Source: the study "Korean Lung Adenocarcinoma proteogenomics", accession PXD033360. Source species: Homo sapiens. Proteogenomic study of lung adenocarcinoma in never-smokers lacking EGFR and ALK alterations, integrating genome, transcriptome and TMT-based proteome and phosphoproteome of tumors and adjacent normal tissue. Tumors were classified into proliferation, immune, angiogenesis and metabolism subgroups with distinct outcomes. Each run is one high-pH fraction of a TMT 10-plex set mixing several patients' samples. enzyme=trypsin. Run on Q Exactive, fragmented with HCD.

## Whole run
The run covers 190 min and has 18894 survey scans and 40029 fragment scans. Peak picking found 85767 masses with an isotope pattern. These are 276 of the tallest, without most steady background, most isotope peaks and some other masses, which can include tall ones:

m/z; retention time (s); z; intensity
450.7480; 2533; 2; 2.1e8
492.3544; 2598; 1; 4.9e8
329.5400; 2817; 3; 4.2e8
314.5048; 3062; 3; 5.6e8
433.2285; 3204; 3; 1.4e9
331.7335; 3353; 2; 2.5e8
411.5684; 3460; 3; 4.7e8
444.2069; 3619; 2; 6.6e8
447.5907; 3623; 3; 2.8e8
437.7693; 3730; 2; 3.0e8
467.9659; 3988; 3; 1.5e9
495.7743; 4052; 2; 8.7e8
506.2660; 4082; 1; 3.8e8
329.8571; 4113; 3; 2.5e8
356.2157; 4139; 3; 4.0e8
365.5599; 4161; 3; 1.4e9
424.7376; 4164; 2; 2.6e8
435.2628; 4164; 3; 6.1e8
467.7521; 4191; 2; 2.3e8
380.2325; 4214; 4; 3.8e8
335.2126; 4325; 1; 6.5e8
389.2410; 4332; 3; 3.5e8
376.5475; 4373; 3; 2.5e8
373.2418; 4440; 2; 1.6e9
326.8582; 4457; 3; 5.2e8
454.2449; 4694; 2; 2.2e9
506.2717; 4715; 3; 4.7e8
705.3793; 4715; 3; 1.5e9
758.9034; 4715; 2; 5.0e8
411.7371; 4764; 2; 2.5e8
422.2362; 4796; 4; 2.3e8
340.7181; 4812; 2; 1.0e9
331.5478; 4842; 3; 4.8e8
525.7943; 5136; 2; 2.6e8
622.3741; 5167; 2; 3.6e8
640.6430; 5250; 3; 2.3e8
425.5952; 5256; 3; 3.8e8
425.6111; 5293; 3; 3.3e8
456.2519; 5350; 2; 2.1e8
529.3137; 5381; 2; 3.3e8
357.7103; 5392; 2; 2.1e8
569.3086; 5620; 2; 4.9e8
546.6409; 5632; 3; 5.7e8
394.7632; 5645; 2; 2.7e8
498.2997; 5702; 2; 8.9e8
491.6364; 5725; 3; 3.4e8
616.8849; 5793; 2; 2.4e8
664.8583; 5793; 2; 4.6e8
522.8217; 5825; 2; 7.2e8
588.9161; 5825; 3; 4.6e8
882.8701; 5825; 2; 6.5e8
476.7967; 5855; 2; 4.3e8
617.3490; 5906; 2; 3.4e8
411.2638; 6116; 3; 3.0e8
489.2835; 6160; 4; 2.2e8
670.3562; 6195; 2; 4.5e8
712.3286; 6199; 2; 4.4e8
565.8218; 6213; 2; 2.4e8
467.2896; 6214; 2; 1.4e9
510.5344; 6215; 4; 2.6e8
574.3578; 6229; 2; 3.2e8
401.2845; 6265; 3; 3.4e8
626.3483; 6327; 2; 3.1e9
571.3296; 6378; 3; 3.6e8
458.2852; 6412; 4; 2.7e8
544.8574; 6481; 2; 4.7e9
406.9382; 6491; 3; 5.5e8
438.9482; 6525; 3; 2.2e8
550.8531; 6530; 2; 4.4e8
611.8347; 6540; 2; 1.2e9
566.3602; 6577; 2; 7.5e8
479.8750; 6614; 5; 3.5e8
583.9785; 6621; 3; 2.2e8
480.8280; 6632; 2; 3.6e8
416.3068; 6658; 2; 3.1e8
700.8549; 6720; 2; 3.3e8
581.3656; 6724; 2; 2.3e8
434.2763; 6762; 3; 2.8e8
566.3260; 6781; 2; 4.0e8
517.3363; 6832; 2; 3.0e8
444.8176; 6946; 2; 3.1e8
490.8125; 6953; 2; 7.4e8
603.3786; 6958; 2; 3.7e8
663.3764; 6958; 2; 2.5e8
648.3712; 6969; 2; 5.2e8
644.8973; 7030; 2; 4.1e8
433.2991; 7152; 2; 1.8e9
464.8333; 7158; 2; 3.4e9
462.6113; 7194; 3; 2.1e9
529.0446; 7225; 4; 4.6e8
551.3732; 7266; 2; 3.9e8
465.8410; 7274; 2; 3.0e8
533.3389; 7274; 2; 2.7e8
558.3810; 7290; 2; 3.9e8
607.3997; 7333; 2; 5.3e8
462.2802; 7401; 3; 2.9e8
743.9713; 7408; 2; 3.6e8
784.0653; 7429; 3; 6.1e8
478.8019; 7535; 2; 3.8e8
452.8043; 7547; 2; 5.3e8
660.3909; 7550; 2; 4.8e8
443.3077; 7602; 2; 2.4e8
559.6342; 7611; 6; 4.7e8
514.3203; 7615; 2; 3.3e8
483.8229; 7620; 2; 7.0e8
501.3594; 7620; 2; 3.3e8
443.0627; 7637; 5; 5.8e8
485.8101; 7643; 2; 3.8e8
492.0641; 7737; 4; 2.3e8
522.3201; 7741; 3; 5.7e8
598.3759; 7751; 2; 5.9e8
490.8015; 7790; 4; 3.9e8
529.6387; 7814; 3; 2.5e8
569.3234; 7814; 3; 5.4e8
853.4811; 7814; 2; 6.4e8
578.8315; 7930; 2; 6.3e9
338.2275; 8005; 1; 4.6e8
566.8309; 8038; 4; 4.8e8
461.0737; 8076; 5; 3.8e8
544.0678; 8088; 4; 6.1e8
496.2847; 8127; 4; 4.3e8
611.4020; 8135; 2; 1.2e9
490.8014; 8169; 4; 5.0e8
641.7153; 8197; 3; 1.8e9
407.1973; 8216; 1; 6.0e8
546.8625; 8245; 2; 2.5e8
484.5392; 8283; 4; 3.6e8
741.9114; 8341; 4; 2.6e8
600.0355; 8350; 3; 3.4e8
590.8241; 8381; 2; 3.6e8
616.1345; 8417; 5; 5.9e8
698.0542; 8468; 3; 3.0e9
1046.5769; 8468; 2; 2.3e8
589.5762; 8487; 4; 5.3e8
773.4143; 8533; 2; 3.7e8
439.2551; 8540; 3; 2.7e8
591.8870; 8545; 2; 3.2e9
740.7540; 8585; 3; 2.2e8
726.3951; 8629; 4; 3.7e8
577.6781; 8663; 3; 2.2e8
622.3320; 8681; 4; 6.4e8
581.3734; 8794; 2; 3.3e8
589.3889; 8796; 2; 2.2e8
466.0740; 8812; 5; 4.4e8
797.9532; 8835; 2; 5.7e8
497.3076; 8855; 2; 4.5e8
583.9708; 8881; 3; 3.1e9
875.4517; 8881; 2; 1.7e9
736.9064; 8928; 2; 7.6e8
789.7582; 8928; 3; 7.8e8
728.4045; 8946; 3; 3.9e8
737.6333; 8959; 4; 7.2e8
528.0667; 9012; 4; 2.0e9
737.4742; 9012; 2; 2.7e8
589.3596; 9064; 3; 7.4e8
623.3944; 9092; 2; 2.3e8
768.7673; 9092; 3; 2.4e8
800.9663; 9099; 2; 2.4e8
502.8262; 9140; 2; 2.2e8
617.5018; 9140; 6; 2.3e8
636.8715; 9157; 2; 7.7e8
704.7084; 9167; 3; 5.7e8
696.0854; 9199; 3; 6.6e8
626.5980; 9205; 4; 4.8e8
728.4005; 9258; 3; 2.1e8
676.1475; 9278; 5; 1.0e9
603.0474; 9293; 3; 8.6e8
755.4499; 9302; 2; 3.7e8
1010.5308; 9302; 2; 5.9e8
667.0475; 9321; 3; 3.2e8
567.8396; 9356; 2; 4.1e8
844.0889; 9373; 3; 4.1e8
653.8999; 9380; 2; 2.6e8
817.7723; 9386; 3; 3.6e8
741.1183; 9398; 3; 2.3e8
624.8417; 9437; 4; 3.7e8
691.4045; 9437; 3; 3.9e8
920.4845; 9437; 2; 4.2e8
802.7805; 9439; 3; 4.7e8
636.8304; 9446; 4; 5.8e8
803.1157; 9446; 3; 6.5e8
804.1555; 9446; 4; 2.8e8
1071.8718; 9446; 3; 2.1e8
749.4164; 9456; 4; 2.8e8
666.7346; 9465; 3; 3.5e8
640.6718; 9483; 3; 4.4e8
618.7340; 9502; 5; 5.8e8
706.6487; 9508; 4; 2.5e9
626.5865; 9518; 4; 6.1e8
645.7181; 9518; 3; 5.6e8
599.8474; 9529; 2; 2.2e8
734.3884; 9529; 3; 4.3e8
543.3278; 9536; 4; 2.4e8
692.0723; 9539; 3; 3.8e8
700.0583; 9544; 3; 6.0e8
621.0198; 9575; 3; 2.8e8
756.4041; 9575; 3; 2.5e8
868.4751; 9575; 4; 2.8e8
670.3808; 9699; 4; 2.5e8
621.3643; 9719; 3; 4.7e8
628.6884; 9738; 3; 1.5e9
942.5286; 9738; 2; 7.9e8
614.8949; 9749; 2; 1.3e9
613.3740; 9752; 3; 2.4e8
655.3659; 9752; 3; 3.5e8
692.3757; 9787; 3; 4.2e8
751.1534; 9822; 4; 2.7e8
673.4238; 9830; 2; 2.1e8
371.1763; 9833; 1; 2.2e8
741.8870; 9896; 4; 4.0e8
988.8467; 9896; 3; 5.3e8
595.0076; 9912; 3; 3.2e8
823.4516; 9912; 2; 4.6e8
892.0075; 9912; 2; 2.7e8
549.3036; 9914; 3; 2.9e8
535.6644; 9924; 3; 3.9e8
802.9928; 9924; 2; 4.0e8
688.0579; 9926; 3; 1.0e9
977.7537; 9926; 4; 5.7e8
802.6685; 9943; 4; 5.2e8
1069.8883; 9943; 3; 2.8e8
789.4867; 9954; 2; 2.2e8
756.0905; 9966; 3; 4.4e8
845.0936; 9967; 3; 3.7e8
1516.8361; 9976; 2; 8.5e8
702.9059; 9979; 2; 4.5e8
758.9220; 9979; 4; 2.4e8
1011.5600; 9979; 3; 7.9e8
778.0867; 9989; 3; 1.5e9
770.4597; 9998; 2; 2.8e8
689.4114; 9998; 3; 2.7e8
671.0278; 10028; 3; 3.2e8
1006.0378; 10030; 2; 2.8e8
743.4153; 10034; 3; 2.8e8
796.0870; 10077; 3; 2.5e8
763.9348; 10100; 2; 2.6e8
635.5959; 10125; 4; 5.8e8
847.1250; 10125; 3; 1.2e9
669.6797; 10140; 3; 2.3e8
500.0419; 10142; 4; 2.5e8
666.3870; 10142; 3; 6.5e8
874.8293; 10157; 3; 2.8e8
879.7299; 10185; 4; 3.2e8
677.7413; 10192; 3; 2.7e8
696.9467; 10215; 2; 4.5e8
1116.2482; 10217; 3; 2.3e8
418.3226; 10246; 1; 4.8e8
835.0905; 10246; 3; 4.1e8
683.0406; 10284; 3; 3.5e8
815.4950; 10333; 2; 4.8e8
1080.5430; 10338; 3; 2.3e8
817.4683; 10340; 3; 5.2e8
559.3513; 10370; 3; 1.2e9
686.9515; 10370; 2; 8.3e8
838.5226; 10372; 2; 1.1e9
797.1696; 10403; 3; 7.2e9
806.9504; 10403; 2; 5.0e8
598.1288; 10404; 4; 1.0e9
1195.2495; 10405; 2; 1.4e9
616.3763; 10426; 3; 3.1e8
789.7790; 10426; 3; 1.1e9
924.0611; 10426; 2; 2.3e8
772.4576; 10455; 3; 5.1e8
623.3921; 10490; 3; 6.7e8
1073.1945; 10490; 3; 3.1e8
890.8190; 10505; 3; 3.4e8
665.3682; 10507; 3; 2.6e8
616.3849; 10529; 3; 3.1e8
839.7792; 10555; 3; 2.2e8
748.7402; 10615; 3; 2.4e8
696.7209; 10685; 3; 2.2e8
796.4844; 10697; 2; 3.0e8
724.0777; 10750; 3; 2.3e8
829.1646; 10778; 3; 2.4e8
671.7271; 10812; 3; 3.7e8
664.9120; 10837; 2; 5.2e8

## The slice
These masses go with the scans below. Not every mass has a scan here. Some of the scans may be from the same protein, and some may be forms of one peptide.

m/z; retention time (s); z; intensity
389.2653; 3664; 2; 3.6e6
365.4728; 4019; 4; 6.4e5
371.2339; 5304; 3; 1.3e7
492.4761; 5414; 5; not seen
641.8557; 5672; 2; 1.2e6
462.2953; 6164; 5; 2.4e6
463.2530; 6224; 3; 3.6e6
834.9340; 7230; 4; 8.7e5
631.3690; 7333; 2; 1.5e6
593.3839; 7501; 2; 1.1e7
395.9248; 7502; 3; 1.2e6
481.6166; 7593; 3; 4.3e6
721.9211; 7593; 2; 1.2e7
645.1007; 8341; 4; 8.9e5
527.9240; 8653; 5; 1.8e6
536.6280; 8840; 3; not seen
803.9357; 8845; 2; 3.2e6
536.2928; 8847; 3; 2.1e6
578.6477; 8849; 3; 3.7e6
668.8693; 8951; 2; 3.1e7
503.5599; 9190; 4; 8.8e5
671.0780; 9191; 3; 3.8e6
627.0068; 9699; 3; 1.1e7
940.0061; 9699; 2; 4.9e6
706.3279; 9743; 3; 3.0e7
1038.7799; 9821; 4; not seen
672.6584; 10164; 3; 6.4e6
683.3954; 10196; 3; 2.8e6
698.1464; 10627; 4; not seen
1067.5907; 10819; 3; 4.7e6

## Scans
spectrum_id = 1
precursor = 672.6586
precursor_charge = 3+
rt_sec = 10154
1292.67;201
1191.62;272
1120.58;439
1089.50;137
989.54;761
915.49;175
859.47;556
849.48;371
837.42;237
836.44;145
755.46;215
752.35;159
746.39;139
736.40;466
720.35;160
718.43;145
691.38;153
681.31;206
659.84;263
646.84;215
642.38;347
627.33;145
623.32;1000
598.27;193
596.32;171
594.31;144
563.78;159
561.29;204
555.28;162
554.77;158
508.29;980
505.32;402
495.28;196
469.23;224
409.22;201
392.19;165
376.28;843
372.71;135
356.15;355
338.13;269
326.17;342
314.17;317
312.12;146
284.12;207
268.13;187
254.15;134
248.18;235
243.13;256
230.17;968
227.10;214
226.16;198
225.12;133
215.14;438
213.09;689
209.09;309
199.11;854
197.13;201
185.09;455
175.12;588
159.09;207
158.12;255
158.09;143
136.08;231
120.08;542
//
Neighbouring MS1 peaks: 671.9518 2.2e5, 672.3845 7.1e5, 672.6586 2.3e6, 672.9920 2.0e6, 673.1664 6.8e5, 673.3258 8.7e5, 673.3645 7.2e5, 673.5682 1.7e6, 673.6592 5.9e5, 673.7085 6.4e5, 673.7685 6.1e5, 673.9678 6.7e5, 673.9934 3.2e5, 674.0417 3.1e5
Fragment assignments: none
Peptide candidates: no confident match

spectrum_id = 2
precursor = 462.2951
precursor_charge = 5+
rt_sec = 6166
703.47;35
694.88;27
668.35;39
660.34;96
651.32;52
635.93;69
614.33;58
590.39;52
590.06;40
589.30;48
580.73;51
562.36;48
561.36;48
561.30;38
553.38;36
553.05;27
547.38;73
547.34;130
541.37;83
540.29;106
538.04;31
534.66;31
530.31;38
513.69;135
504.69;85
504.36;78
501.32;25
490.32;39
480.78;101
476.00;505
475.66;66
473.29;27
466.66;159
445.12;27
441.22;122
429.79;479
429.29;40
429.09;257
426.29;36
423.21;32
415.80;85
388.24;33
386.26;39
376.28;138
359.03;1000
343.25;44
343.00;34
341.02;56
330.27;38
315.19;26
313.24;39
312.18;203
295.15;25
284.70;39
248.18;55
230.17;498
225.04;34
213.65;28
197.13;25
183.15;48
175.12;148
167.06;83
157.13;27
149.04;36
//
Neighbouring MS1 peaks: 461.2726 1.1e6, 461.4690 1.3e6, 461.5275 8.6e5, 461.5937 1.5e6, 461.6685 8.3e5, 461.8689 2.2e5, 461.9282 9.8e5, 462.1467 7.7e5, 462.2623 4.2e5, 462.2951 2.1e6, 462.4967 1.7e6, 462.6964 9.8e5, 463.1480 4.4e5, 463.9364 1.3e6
Fragment assignments: y(1) 175.12, y(2) 312.18, y(3) 441.22, y(4) 540.29, y(5) 668.35, b(1) 343.25, b(3) 501.32, b(4)^2 429.79, b(7)^3 476.00, b(8)^3 513.69, b(9)^3 547.38, b(10)^3 590.06, y(2)-17 295.15, y(3)-18 423.21, y(5)-17 651.32, b(2)-18 426.29, cleaved tag 230.17, b(10)^3+i 590.39
Peptide candidates:
#1 (+229.16)-ITGK(+229.16)PIK(+229.16)LTQVEHR 99%

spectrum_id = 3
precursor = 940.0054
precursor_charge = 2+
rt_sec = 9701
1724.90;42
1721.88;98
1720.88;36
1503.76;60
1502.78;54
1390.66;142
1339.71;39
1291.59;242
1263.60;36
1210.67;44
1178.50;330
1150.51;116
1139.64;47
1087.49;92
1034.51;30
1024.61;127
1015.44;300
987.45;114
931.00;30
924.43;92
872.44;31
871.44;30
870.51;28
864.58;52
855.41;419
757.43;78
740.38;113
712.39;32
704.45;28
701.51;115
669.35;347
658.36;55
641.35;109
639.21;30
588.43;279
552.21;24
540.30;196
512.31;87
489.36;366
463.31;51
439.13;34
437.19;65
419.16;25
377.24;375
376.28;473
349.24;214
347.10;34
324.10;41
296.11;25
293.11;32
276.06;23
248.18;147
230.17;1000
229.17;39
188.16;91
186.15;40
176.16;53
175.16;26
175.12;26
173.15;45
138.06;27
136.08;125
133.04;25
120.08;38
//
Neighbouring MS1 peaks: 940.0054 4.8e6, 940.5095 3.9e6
Fragment assignments: y(1) 376.28, y(2) 489.36, y(3) 588.43, y(4) 701.51, y(5) 864.58, y(6) 1024.61, y(7) 1139.64, y(8) 1210.67, y(9) 1339.71, y(10) 1502.78, b(1) 377.24, b(2) 540.30, b(3) 669.35, b(4) 740.38, b(5) 855.41, b(6) 1015.44, b(7) 1178.50, b(8) 1291.59, b(9) 1390.66, a(1) 349.24, a(2) 512.31, a(3) 641.35, a(4) 712.39, a(6) 987.45, a(7) 1150.51, a(8) 1263.60, precursor-18^2 931.00, DC(+57.02) internal 276.06, YE internal 293.11, C(+57.02)Y-28 internal 296.11, C(+57.02)Y internal 324.10, ADC(+57.02) internal 347.10, C(+57.02)YI internal 437.19, DC(+57.02)Y internal 439.13, DC(+57.02)YI internal 552.21, Imm-F 120.08, Imm-C(cam) 133.04, Imm-Y 136.08, cleaved tag 230.17
Peptide candidates:
#1 (+229.16)-FYEADC(+57.02)YIVLK(+229.16) 99%

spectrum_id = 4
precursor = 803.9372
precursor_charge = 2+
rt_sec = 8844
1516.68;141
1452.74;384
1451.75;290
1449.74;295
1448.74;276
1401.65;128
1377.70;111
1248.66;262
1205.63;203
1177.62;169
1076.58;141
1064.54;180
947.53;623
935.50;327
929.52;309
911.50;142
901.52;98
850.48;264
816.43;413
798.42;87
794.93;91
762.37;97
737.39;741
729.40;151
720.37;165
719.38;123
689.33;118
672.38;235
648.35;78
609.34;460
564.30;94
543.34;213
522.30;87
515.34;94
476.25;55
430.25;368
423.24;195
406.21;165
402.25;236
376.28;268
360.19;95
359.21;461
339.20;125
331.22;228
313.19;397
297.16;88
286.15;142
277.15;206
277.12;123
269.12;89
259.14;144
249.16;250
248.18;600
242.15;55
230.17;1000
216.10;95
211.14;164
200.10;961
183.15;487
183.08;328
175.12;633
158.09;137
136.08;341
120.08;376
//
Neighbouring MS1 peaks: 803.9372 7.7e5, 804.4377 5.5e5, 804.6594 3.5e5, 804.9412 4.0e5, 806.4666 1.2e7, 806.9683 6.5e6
Fragment assignments: y(1) 175.12, y(3) 402.25, y(8) 935.50, y(9) 1064.54, y(10) 1177.62, y(11) 1248.66, b(1) 359.21, b(2) 430.25, b(3) 543.34, b(4) 672.38, b(5) 729.40, b(6) 816.43, b(7) 929.52, b(8) 1076.58, b(9) 1205.63, y(1)-17 158.09, y(2)-17 286.15, b(6)-18 798.42, b(7)-18 911.50, a(1) 331.22, a(3) 515.34, a(7) 901.52, precursor-18^2 794.93, Imm-F 120.08, cleaved tag 230.17
Peptide candidates:
#1 (+229.16)-EALEGSLFEVQR 99%

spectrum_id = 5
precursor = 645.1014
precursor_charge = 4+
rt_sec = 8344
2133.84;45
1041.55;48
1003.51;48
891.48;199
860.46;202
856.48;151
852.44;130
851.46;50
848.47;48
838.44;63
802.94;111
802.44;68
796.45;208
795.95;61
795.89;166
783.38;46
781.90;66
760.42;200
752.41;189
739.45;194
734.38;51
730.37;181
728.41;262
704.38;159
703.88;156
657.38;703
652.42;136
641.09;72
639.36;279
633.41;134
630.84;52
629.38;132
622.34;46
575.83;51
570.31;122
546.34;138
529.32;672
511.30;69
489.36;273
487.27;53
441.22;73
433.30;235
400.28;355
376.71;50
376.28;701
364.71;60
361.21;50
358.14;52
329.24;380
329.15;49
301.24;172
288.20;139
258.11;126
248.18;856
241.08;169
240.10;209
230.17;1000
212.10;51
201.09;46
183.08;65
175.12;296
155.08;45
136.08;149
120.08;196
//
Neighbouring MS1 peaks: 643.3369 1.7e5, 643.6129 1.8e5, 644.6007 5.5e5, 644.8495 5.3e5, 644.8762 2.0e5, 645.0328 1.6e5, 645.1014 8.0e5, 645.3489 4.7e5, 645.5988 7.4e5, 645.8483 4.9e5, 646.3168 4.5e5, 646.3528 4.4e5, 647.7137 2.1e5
Fragment assignments: y(1) 175.12, y(3) 441.22, y(8)^2 511.30, y(10)^2 639.36, y(11)^2 703.88, y(12)^2 760.42, y(14)^2 860.46, b(1) 329.24, b(2) 400.28, b(3) 529.32, b(4) 657.38, b(5) 728.41, b(6) 856.48, y(7)-17 891.48, y(10)-17^2 630.84, y(14)-18^2 851.46, a(1) 301.24, a(4) 629.38, AEQ internal 329.15, cleaved tag 230.17, y(11)^2+i 704.38
Peptide candidates:
#1 (+229.16)-VAEQAQEALEQQLPTLRHER via the M+2 peak 99%

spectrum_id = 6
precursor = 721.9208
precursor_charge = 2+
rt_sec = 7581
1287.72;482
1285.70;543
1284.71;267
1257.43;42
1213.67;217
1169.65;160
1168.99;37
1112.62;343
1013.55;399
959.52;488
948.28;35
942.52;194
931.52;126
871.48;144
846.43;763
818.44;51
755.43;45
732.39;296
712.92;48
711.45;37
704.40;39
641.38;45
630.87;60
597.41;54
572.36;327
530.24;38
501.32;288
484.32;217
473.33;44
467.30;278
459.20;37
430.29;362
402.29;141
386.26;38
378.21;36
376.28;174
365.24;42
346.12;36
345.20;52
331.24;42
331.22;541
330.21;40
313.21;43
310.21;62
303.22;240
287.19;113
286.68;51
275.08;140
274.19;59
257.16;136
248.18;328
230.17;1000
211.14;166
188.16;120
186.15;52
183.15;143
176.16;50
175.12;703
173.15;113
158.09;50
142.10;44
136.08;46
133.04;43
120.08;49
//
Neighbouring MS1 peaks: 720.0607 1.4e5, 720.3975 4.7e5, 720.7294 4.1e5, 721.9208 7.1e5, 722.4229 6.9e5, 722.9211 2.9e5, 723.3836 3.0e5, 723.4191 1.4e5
Fragment assignments: y(1) 175.12, y(2) 274.19, y(4) 484.32, y(5) 597.41, y(6) 711.45, y(7) 871.48, y(8) 942.52, y(9) 1013.55, y(10) 1112.62, b(1) 331.22, b(2) 430.29, b(3) 501.32, b(4) 572.36, b(5) 732.39, b(6) 846.43, b(7) 959.52, b(9) 1169.65, y(1)-17 158.09, y(2)-17 257.16, y(4)-17 467.30, a(1) 303.22, a(2) 402.29, a(3) 473.33, a(5) 704.40, a(6) 818.44, a(7) 931.52, precursor-18^2 712.92, LP-28 internal 183.15, LP internal 211.14, C(+57.02)N internal 275.08, PIV internal 310.21, AC(+57.02)N internal 346.12, AC(+57.02)NL internal 459.20, Imm-C(cam) 133.04, cleaved tag 230.17
Peptide candidates:
#1 (+229.16)-TVAAC(+57.02)NLPIVR 99%

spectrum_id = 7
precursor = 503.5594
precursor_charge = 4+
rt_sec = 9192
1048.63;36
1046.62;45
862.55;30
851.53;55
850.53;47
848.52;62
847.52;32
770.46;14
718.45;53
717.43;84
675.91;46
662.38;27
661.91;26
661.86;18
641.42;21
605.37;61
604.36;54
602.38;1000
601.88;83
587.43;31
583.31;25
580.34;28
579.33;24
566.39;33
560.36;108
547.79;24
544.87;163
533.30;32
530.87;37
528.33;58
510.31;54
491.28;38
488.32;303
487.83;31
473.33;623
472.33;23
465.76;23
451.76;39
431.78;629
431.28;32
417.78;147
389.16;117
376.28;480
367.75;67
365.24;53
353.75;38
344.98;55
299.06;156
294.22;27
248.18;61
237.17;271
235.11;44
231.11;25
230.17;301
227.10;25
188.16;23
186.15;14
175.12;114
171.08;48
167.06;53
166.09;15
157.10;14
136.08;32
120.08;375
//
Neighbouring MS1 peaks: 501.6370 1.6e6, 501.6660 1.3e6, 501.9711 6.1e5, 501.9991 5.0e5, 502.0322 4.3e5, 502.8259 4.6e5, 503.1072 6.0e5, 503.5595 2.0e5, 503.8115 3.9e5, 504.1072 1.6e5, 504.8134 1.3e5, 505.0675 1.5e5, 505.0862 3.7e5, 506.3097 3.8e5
Fragment assignments: y(1) 376.28, y(2) 473.33, y(2)^2 237.17, y(3) 560.36, b(1) 587.43, b(1)^2 294.22, b(2)^2 367.75, b(3) 862.55, b(3)^2 431.78, b(4)^2 488.32, b(5)^2 544.87, b(6)^2 602.38, b(7)^2 675.91, b(8)-18^2 717.43, Imm-F 120.08, cleaved tag 230.17
Peptide candidates:
#1 (+229.16)-K(+229.16)FQILDFTSPK(+229.16) 99%

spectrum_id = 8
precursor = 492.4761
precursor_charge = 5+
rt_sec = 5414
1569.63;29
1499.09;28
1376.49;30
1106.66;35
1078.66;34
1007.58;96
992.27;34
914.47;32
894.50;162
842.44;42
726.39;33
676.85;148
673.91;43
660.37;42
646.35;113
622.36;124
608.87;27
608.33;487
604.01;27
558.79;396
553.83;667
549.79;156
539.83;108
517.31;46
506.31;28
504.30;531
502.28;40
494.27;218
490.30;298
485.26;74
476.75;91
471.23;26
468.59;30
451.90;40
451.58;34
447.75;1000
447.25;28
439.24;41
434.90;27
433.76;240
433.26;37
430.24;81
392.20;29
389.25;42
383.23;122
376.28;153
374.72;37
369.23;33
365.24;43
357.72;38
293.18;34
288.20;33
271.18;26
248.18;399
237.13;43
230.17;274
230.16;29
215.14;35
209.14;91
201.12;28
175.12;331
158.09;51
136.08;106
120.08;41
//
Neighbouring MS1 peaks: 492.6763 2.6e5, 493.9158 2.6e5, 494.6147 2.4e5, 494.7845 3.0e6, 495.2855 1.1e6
Fragment assignments: y(1) 175.12, y(2) 288.20, y(3) 389.25, y(4) 517.31, y(5) 646.35, y(7)^2 430.24, y(8)^2 494.27, y(9)^2 558.79, y(10)^2 608.33, y(11)^2 676.85, y(11)^3 451.58, y(12)^2 726.39, b(4)^2 383.23, b(5) 894.50, b(5)^2 447.75, b(6) 1007.58, b(6)^2 504.30, b(7) 1106.66, b(7)^2 553.83, b(8)^2 622.36, y(1)-17 158.09, y(2)-17 271.18, y(7)-17 842.44, y(8)-18^2 485.26, y(9)-18^2 549.79, b(2)-17 506.31, b(4)-17^2 374.72, b(5)-17^2 439.24, a(7) 1078.66, VH-28 internal 209.14, TL internal 215.14, VH internal 237.13, EQGR internal 471.23, cleaved tag 230.17
Peptide candidates:
#1 (+229.16)-RHLEEIVHVEQGREQTLR 99%

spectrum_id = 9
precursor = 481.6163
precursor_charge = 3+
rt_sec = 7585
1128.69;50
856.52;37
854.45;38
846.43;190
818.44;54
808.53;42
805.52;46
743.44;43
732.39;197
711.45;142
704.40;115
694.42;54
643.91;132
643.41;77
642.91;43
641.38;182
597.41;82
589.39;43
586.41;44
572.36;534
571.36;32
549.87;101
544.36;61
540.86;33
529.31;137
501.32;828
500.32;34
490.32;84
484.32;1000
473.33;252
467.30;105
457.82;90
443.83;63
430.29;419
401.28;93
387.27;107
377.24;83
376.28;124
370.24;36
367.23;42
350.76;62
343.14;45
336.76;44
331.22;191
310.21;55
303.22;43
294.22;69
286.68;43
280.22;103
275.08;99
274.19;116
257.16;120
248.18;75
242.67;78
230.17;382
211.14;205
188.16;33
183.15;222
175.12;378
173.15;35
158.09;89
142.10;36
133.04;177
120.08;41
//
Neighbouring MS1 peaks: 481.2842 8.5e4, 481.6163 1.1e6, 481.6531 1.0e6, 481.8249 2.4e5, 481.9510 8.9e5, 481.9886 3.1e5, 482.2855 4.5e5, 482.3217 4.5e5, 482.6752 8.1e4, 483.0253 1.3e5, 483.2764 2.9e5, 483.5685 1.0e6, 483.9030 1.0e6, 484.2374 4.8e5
Same neutral mass as scan 6, at another charge and at about the same time. Recurring here: that scan's b(4), b(5), b(6), y(1), y(2), y(4), y(5) and y(6).
Fragment assignments: y(1) 175.12, y(2) 274.19, y(3) 387.27, y(4) 484.32, y(4)^2 242.67, y(5) 597.41, y(6) 711.45, b(1) 331.22, b(2) 430.29, b(3) 501.32, b(4) 572.36, b(5) 732.39, b(6) 846.43, y(1)-17 158.09, y(2)-17 257.16, y(3)-17 370.24, y(4)-17 467.30, y(6)-17 694.42, y(7)-17 854.45, a(1) 303.22, a(3) 473.33, a(4) 544.36, a(5) 704.40, a(6) 818.44, LP-28 internal 183.15, LP internal 211.14, C(+57.02)N internal 275.08, PIV internal 310.21, Imm-C(cam) 133.04, cleaved tag 230.17
Peptide candidates:
#1 (+229.16)-TVAAC(+57.02)NLPIVR 99%

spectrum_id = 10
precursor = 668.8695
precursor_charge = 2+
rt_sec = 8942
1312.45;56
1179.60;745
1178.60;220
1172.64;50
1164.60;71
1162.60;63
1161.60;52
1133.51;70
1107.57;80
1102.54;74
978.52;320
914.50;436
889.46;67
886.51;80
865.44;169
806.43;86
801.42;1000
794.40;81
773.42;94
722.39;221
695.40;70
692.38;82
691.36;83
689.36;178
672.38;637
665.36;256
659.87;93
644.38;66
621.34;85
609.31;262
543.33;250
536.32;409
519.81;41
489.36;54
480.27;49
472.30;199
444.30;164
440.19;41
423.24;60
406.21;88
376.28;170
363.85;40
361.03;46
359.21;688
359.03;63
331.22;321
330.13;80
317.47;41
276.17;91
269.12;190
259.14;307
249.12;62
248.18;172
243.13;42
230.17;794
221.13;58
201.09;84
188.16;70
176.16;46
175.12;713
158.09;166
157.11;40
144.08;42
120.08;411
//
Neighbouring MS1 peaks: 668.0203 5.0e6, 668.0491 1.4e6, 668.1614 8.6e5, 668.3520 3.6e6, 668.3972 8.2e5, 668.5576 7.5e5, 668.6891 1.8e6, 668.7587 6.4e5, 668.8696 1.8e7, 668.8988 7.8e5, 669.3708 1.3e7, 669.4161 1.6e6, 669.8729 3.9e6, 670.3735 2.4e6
Fragment assignments: y(1) 175.12, y(2) 276.17, y(3) 423.24, y(4) 536.32, y(5) 665.36, y(6) 794.40, y(7) 865.44, y(8) 978.52, b(1) 359.21, b(2) 472.30, b(3) 543.33, b(4) 672.38, b(5) 801.42, b(6) 914.50, y(1)-18 157.11, y(1)-17 158.09, y(2)-17 259.14, y(3)-17 406.21, a(1) 331.22, a(2) 444.30, a(4) 644.38, a(5) 773.42, a(6) 886.51, precursor-18^2 659.87, AE internal 201.09, FT-28 internal 221.13, EL internal 243.13, FT internal 249.12, AEE internal 330.13, Imm-F 120.08, cleaved tag 230.17
Peptide candidates:
#1 (+229.16)-EIAEELFTR 99%

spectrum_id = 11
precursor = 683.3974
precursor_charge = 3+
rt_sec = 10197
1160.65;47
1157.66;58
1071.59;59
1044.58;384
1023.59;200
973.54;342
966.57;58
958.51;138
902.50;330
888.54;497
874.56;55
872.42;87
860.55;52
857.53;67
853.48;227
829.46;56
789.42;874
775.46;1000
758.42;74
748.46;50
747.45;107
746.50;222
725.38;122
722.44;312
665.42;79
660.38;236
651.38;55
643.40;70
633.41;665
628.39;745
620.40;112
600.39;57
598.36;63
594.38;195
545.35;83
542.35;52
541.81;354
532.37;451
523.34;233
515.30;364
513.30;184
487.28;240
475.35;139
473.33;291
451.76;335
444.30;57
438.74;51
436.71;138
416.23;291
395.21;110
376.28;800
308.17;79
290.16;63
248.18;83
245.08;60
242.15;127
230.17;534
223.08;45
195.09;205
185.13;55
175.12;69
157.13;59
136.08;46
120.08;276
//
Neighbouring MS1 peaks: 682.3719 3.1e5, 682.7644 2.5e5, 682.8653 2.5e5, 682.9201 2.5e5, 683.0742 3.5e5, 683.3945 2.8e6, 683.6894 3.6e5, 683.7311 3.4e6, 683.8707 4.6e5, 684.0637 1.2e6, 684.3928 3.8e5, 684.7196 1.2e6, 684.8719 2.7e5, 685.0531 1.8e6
Fragment assignments: y(1) 376.28, y(2) 523.34, y(3) 594.38, y(4) 665.42, y(5) 722.44, y(6) 853.48, y(7) 966.57, y(8) 1023.59, y(9) 1160.65, b(2) 416.23, b(3) 515.30, b(4) 628.39, b(5) 775.46, b(6) 888.54, b(7)^2 513.30, b(8)^2 541.81, b(9)^2 598.36, a(4) 600.39, a(6) 860.55, HG internal 195.09, IHG internal 308.17, Imm-F 120.08, cleaved tag 230.17
Peptide candidates:
#1 (+229.16)-ADVLFIHGLMGAAFK(+229.16) 99%

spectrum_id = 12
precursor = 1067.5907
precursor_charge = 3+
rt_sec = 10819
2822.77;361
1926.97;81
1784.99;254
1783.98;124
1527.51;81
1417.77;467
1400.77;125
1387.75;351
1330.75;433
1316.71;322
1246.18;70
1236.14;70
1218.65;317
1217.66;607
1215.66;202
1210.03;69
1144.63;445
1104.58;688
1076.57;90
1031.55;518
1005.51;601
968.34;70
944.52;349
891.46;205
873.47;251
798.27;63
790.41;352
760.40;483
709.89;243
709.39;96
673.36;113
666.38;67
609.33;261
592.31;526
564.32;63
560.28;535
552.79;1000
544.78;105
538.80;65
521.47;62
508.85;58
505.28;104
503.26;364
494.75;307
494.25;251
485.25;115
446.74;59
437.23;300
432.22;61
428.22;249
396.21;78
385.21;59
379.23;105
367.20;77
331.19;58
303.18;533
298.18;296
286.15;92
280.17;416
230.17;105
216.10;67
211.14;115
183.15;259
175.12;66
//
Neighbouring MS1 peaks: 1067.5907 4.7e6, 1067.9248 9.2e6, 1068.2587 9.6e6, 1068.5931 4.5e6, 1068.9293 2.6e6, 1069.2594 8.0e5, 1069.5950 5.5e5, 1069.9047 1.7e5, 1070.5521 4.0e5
Fragment assignments: y(1) 175.12, y(2) 303.18, y(3) 432.22, y(4) 503.26, y(5) 560.28, y(6) 673.36, y(7) 760.40, y(8) 873.47, y(9) 944.52, y(10) 1031.55, y(11) 1144.63, y(12) 1215.66, y(13) 1316.71, y(14) 1387.75, y(18) 1783.98, b(3) 505.28, b(4) 592.31, b(6) 790.41, b(7) 891.46, b(8) 1005.51, b(9) 1104.58, b(10) 1217.66, b(11) 1330.75, b(12) 1417.77, y(2)-17 286.15, y(4)-18 485.25, a(4) 564.32, PL-28 internal 183.15, PL internal 211.14, TN internal 216.10, LSP-18 internal 280.17, LSP internal 298.18, SPLS internal 385.21, cleaved tag 230.17, y(18)+i 1784.99
Peptide candidates:
#1 (+229.16)-SSTSPTTNVLLSPLSVATALSALSLGAEQR 99%

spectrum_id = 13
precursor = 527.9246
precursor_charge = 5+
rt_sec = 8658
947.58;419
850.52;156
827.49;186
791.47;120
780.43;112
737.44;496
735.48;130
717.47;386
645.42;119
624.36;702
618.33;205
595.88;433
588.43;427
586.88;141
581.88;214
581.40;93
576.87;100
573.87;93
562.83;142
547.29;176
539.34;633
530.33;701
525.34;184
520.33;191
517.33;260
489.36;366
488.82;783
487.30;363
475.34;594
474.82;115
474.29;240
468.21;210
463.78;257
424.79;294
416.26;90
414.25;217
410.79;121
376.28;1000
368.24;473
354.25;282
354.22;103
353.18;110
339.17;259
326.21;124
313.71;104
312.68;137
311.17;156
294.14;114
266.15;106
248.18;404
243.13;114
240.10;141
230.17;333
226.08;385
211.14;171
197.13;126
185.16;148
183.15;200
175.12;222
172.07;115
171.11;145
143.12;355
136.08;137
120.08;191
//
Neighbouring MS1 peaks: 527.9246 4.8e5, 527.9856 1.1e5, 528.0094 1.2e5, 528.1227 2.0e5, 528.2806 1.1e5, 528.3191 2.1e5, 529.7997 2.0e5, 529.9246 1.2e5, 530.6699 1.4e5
Fragment assignments: y(1) 175.12, y(3) 416.26, y(4) 487.30, y(5) 624.36, y(5)^2 312.68, y(6) 737.44, y(7) 850.52, y(8) 947.58, y(8)^2 474.29, b(4) 735.48, b(4)^2 368.24, b(5)^2 424.79, b(6)^2 488.82, b(6)^3 326.21, b(7)^2 539.34, b(8)^2 595.88, b(9)^2 645.42, b(3)-17 581.40, b(4)-18 717.47, b(7)-18^2 530.33, b(8)-18^2 586.88, NG internal 172.07, PL-28 internal 183.15, PL internal 211.14, cleaved tag 230.17
Peptide candidates:
#1 (+229.16)-RLVHLQTLVLNGNPLLHAQLR via the M+1 peak 98%

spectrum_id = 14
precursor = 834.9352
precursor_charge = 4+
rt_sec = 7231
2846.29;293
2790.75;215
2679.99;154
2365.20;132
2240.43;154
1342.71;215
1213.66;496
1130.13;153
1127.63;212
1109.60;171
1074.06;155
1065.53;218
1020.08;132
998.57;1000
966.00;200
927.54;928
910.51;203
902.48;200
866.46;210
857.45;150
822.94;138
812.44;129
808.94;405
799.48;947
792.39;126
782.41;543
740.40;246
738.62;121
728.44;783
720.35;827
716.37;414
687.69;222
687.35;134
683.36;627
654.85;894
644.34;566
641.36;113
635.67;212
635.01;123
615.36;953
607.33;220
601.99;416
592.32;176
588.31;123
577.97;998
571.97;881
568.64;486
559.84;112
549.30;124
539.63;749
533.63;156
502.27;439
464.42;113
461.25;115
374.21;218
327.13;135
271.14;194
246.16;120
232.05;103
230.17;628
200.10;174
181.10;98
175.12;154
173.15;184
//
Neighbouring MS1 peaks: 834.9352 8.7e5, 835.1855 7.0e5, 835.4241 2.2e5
Fragment assignments: none
Peptide candidates: unassigned

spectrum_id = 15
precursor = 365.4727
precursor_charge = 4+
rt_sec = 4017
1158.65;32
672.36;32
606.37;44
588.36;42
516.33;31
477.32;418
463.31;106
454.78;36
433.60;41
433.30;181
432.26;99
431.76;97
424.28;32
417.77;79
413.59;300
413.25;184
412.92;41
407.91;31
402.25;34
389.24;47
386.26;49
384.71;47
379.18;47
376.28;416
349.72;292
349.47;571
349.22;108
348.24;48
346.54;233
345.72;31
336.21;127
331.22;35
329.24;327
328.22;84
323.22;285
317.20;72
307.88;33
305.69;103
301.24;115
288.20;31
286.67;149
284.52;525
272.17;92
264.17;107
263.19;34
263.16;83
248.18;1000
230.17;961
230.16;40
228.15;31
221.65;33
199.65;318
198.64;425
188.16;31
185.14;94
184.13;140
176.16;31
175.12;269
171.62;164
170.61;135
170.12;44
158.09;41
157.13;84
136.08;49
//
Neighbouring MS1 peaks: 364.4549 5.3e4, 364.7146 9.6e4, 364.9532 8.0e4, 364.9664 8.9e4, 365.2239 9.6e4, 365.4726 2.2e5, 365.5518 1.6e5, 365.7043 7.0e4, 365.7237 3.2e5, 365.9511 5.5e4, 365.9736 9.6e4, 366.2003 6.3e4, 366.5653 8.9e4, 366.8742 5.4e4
Fragment assignments: none
Peptide candidates: no reliable match

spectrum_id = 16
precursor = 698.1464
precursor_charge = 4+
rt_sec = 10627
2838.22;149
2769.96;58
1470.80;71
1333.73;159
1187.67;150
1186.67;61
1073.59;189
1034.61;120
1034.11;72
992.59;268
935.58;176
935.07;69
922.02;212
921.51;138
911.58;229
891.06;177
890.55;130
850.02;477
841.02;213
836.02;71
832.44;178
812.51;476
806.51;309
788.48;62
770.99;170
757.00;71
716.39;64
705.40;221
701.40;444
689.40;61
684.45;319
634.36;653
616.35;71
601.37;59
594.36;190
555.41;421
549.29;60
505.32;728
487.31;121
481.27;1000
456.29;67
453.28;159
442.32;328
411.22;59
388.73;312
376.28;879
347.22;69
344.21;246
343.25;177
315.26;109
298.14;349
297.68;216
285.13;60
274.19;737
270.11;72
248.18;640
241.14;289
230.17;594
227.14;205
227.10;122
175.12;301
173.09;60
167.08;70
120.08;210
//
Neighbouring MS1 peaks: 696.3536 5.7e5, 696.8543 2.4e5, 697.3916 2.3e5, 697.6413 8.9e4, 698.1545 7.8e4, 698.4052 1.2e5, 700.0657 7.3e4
Fragment assignments: y(1) 175.12, y(2) 274.19, y(5) 601.37, y(9) 1073.59, y(10) 1186.67, y(11) 1333.73, y(12) 1470.80, b(1) 344.21, b(2) 481.27, b(2)^2 241.14, b(3) 594.36, b(3)^2 297.68, b(4)^2 347.22, b(5)-18^2 388.73, b(9)-17 1187.67, a(2) 453.28, PEA internal 298.14, LPEA internal 411.22, Imm-F 120.08, cleaved tag 230.17
Peptide candidates:
#1 (+229.16)-NHLVTLPEAIHFLTEIEVLDVR via the M+2 peak 98%

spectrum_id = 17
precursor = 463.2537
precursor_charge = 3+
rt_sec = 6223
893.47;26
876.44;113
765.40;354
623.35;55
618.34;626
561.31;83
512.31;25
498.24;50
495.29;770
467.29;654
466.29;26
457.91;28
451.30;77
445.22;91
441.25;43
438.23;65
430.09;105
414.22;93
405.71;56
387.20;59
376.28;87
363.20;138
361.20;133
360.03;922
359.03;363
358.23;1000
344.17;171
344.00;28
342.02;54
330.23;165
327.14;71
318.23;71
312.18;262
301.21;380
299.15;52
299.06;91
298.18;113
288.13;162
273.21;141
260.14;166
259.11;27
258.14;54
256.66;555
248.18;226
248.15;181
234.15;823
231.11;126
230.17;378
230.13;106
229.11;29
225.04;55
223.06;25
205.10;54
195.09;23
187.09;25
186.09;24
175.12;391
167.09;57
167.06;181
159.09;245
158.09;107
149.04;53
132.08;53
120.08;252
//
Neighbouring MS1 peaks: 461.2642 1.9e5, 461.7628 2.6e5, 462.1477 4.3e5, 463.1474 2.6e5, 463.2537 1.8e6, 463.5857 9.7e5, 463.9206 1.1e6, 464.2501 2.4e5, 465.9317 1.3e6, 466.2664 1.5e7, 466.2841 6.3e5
Fragment assignments: y(1) 175.12, y(2) 361.20, y(4) 561.31, y(5) 618.34, y(6) 765.40, y(7) 893.47, b(1) 301.21, b(2) 358.23, b(3) 495.29, b(3)^2 248.15, b(4) 623.35, b(4)^2 312.18, b(6)^2 414.22, y(1)-17 158.09, y(2)-17 344.17, y(3)-17 445.22, y(7)-17 876.44, y(7)-18^2 438.23, b(6)-17^2 405.71, a(1) 273.21, a(2) 330.23, a(3) 467.29, GH-28 internal 167.09, GH internal 195.09, FG internal 205.10, GVT internal 258.14, TW-28 internal 260.14, TW internal 288.13, VTW internal 387.20, Imm-F 120.08, Imm-W 159.09, cleaved tag 230.17
Peptide candidates:
#1 (+229.16)-AGHQFGVTWR 99%

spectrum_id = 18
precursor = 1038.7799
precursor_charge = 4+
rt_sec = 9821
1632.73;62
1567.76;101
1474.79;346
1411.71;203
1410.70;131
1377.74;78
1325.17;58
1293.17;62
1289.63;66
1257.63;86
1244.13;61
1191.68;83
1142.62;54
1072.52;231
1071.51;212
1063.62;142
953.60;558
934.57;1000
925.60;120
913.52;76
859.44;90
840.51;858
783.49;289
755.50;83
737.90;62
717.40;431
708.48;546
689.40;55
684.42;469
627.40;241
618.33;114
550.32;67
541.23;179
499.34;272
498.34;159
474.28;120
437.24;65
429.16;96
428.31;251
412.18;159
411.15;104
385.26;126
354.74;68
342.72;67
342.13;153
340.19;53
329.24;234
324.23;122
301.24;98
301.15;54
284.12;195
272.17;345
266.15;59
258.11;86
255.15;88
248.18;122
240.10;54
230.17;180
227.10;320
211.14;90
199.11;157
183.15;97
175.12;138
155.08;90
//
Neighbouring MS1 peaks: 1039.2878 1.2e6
Fragment assignments: y(1) 175.12, y(2) 272.17, y(3) 385.26, y(4) 498.34, y(6) 708.48, y(6)^2 354.74, y(8) 934.57, y(9) 1063.62, y(10) 1191.68, y(12) 1377.74, y(13) 1474.79, y(13)^2 737.90, b(1) 329.24, b(2) 428.31, b(3) 499.34, b(4) 627.40, b(5) 684.42, b(6) 783.49, b(7) 840.51, b(8) 953.60, b(22)^2 1289.63, y(2)-17 255.15, a(1) 301.24, a(6) 755.50, a(8) 925.60, PG internal 155.08, IP-28 internal 183.15, PE-28 internal 199.11, IP internal 211.14, PE internal 227.10, EQ-18 internal 240.10, EQ internal 258.11, PGE internal 284.12, PIL internal 324.23, IPE internal 340.19, PED internal 342.13, PGEQ internal 412.18, PEDS internal 429.16, PEPI internal 437.24, PGEQE internal 541.23, PEPIL internal 550.32, cleaved tag 230.17
Peptide candidates:
#1 (+229.16)-VVAQGVGIPEDSIFTM(+15.99)ADRGEC(+57.02)VPGEQEPEPILIPR via the M+1 peak 80%
#2 (+229.16)-VVAQGVGIP(+15.99)EDSIFTMADRGEC(+57.02)VPGEQEPEPILIPR via the M+1 peak 15%
Localization is not certain.

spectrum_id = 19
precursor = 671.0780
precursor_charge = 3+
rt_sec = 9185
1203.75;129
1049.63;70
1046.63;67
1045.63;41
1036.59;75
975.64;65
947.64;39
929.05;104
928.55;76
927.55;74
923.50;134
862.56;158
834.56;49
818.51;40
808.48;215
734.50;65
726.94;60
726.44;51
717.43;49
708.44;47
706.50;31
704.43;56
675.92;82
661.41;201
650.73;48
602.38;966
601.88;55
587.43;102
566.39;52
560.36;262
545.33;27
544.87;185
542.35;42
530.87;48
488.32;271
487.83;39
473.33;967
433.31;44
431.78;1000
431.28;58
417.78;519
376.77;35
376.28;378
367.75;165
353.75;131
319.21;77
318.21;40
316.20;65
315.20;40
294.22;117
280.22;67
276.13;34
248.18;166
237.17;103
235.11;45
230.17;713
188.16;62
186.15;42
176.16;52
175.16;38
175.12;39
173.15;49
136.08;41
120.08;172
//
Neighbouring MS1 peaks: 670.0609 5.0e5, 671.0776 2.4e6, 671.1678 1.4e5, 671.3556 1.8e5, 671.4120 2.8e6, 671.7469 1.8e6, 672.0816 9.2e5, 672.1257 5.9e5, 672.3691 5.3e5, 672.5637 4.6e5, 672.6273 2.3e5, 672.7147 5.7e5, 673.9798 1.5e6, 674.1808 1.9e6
Same neutral mass as scan 7, at another charge and at about the same time. The peaks in common include scan 7's b(4)^2, b(5)^2, b(6)^2, b(7)^2, y(1), y(2), y(2)^2 and y(3).
Fragment assignments: y(1) 376.28, y(2) 473.33, y(2)^2 237.17, y(3) 560.36, y(4) 661.41, y(5) 808.48, y(6) 923.50, y(7) 1036.59, b(1) 587.43, b(1)^2 294.22, b(2) 734.50, b(2)^2 367.75, b(3) 862.56, b(3)^2 431.78, b(4) 975.64, b(4)^2 488.32, b(5)^2 544.87, b(6) 1203.75, b(6)^2 602.38, b(7)^2 675.92, b(8)^2 726.44, y(3)-18 542.35, b(8)-18^2 717.43, a(2) 706.50, a(3) 834.56, a(4) 947.64, FQ internal 276.13, Imm-F 120.08, cleaved tag 230.17, b(8)^2+i 726.94
Peptide candidates:
#1 (+229.16)-K(+229.16)FQILDFTSPK(+229.16) 99%

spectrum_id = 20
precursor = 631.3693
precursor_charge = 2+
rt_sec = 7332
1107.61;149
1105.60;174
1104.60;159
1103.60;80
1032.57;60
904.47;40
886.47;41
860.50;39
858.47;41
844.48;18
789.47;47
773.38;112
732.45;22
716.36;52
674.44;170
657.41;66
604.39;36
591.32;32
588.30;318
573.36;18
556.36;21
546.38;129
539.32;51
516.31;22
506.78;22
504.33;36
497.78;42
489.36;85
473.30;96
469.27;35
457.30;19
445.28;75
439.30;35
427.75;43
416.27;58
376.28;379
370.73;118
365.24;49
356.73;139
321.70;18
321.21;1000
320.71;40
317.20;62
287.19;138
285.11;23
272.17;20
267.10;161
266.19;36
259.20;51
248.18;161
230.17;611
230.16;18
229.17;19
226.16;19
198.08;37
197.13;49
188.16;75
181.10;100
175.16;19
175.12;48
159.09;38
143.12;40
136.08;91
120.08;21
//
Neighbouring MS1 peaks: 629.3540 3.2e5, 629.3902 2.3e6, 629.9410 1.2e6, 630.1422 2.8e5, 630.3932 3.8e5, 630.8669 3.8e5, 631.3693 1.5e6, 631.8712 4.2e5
Fragment assignments: y(1) 376.28, y(2) 489.36, y(3) 546.38, y(4) 674.44, y(5) 789.47, b(1) 287.19, b(3) 588.30, b(4) 716.36, b(5) 773.38, b(6) 886.47, y(4)-17 657.41, a(1) 259.20, a(2) 445.28, a(6) 858.47, Imm-W 159.09, cleaved tag 230.17
Peptide candidates:
#1 (+229.16)-GWDQGLK(+229.16) 99%

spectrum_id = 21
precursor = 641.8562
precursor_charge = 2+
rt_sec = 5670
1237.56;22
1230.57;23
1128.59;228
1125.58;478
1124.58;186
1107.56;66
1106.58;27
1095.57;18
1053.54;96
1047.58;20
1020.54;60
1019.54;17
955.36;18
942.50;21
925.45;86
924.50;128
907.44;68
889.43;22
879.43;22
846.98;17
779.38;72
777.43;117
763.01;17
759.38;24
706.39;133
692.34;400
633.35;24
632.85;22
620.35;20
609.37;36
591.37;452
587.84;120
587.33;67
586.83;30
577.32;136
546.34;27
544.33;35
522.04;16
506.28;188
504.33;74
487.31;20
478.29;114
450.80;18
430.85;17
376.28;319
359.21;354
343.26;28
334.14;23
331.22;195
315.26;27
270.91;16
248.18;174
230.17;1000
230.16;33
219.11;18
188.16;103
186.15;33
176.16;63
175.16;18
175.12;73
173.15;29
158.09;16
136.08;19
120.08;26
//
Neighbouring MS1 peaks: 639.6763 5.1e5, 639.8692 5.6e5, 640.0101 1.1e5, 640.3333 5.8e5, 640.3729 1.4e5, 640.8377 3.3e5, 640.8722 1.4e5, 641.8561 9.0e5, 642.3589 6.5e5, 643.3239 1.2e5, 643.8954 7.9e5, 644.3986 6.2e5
Fragment assignments: y(1) 376.28, y(2) 504.33, y(3) 591.37, y(4) 706.39, y(5) 777.43, y(6) 924.50, b(1) 359.21, b(2) 506.28, b(3) 577.32, b(4) 692.34, b(5) 779.38, b(6) 907.44, y(2)-17 487.31, b(6)-18 889.43, a(1) 331.22, a(2) 478.29, precursor-18^2 632.85, FA internal 219.11, FAD internal 334.14, Imm-F 120.08, cleaved tag 230.17, precursor-18^2+i 633.35
Peptide candidates:
#1 (+229.16)-EFADSQK(+229.16) 99%

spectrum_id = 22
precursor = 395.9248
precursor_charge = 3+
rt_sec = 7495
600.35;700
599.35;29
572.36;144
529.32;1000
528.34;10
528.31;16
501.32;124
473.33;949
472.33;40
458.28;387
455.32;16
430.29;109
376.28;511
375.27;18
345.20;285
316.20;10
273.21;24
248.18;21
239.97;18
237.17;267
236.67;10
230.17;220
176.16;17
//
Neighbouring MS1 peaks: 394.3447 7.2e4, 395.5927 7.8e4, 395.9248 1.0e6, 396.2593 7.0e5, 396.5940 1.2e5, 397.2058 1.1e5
Fragment assignments: y(1) 376.28, y(2) 473.33, y(2)^2 237.17, b(1) 345.20, b(2) 458.28, b(3) 529.32, b(4) 600.35, y(2)-18 455.32, a(2) 430.29, a(3) 501.32, a(4) 572.36, cleaved tag 230.17
Peptide candidates:
#1 (+229.16)-DLAAIPK(+229.16) 85%
#2 (+229.16)-DLAALPK(+229.16) 10%
The sequence fits with Ile and with Leu.

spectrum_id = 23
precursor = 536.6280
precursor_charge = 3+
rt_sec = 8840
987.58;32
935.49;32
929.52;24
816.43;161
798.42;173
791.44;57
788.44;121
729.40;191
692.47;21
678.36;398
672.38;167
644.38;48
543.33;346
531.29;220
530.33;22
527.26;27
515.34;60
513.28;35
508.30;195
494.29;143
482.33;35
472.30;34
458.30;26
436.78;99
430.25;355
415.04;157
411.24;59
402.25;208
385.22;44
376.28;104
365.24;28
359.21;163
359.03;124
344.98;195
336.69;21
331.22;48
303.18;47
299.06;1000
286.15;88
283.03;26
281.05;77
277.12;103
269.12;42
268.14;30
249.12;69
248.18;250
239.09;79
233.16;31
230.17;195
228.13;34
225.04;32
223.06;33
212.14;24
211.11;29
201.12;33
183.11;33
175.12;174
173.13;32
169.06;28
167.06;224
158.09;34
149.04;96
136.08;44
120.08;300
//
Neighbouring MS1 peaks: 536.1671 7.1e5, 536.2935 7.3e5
Fragment assignments: y(1) 175.12, y(2) 303.18, y(3) 402.25, y(4) 531.29, y(5) 678.36, y(6) 791.44, y(8) 935.49, b(1) 359.21, b(2) 430.25, b(3) 543.33, b(4) 672.38, b(5) 729.40, b(6) 816.43, b(7) 929.52, y(1)-17 158.09, y(2)-17 286.15, y(3)-17 385.22, y(4)-18 513.28, b(6)-18 798.42, a(1) 331.22, a(3) 515.34, a(4) 644.38, a(6) 788.44, SL-28 internal 173.13, SL-18 internal 183.11, SL internal 201.12, VQ internal 228.13, FE-28 internal 249.12, FE internal 277.12, Imm-F 120.08, cleaved tag 230.17
Peptide candidates:
#1 (+229.16)-EALEGSLFEVQR via the M+1 peak 99%

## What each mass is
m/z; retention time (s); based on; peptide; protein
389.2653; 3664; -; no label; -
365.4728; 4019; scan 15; no label; -
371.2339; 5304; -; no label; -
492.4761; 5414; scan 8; (+229.16)-RHLEEIVHVEQGREQTLR; AMPD2
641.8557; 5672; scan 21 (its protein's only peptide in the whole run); (+229.16)-EFADSQK(+229.16); RAB17 (rests on one peptide)
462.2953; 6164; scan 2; (+229.16)-ITGK(+229.16)PIK(+229.16)LTQVEHR; SERPINF1
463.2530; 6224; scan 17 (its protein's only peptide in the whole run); (+229.16)-AGHQFGVTWR; PTCD3 (rests on one peptide)
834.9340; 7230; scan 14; no label; -
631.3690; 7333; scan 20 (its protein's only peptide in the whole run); (+229.16)-GWDQGLK(+229.16); FKBP14 (rests on one peptide)
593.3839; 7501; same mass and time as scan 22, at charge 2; (+229.16)-DLAAIPK(+229.16); ABLIM1 (or a close relative)
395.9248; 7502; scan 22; (+229.16)-DLAAIPK(+229.16); ABLIM1 (or a close relative)
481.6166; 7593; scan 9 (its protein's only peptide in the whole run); (+229.16)-TVAAC(+57.02)NLPIVR; AMBP (rests on one peptide)
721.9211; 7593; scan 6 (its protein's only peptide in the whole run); (+229.16)-TVAAC(+57.02)NLPIVR; AMBP (rests on one peptide)
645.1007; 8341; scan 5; (+229.16)-VAEQAQEALEQQLPTLRHER via the M+2 peak; CROCC
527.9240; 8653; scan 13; (+229.16)-RLVHLQTLVLNGNPLLHAQLR via the M+1 peak; FLII
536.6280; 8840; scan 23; (+229.16)-EALEGSLFEVQR via the M+1 peak; CROCC
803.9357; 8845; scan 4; (+229.16)-EALEGSLFEVQR; CROCC
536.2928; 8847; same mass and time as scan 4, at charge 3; (+229.16)-EALEGSLFEVQR; CROCC
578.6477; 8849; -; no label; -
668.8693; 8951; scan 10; (+229.16)-EIAEELFTR; AMPD2
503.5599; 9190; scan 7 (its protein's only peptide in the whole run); (+229.16)-K(+229.16)FQILDFTSPK(+229.16); MRPL1 (rests on one peptide)
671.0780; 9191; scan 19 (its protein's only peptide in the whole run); (+229.16)-K(+229.16)FQILDFTSPK(+229.16); MRPL1 (rests on one peptide)
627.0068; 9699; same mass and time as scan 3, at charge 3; (+229.16)-FYEADC(+57.02)YIVLK(+229.16); FLII
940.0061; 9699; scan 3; (+229.16)-FYEADC(+57.02)YIVLK(+229.16); FLII
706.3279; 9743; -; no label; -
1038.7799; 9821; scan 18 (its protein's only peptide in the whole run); (+229.16)-VVAQGVGIPEDSIFTM(+15.99)ADRGEC(+57.02)VPGEQEPEPILIPR via the M+1 peak (site uncertain); AMBP (rests on one peptide)
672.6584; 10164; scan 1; no label; -
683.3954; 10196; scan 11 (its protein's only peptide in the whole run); (+229.16)-ADVLFIHGLMGAAFK(+229.16); SERAC1 (rests on one peptide)
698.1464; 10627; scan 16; (+229.16)-NHLVTLPEAIHFLTEIEVLDVR via the M+2 peak; FLII
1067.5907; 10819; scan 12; (+229.16)-SSTSPTTNVLLSPLSVATALSALSLGAEQR; SERPINF1

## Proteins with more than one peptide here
- Scans 2 and 12: 2 peptides of Pigment epithelium-derived factor (SERPINF1, P36955). These scans cover residues 70-99 and 346-359 of its 418 residues.
- Scans 3, 13 and 16: 3 peptides of Protein flightless-1 homolog (FLII, Q13045). These scans cover residues 172-192, 350-371 and 522-532 of its 1269 residues.
- Scans 4, 5 and 23: 2 peptides of Rootletin (CROCC, Q5TZA2). These scans cover residues 810-829 and 907-918 of its 2017 residues.
- Scans 6, 9 and 18: 2 peptides of Protein AMBP (AMBP, P02760). These scans cover residues 167-202 and 283-293 of its 352 residues.
- Scans 8 and 10: 2 peptides of AMP deaminase 2 (AMPD2, Q01433). These scans cover residues 71-79 and 386-403 of its 825 residues.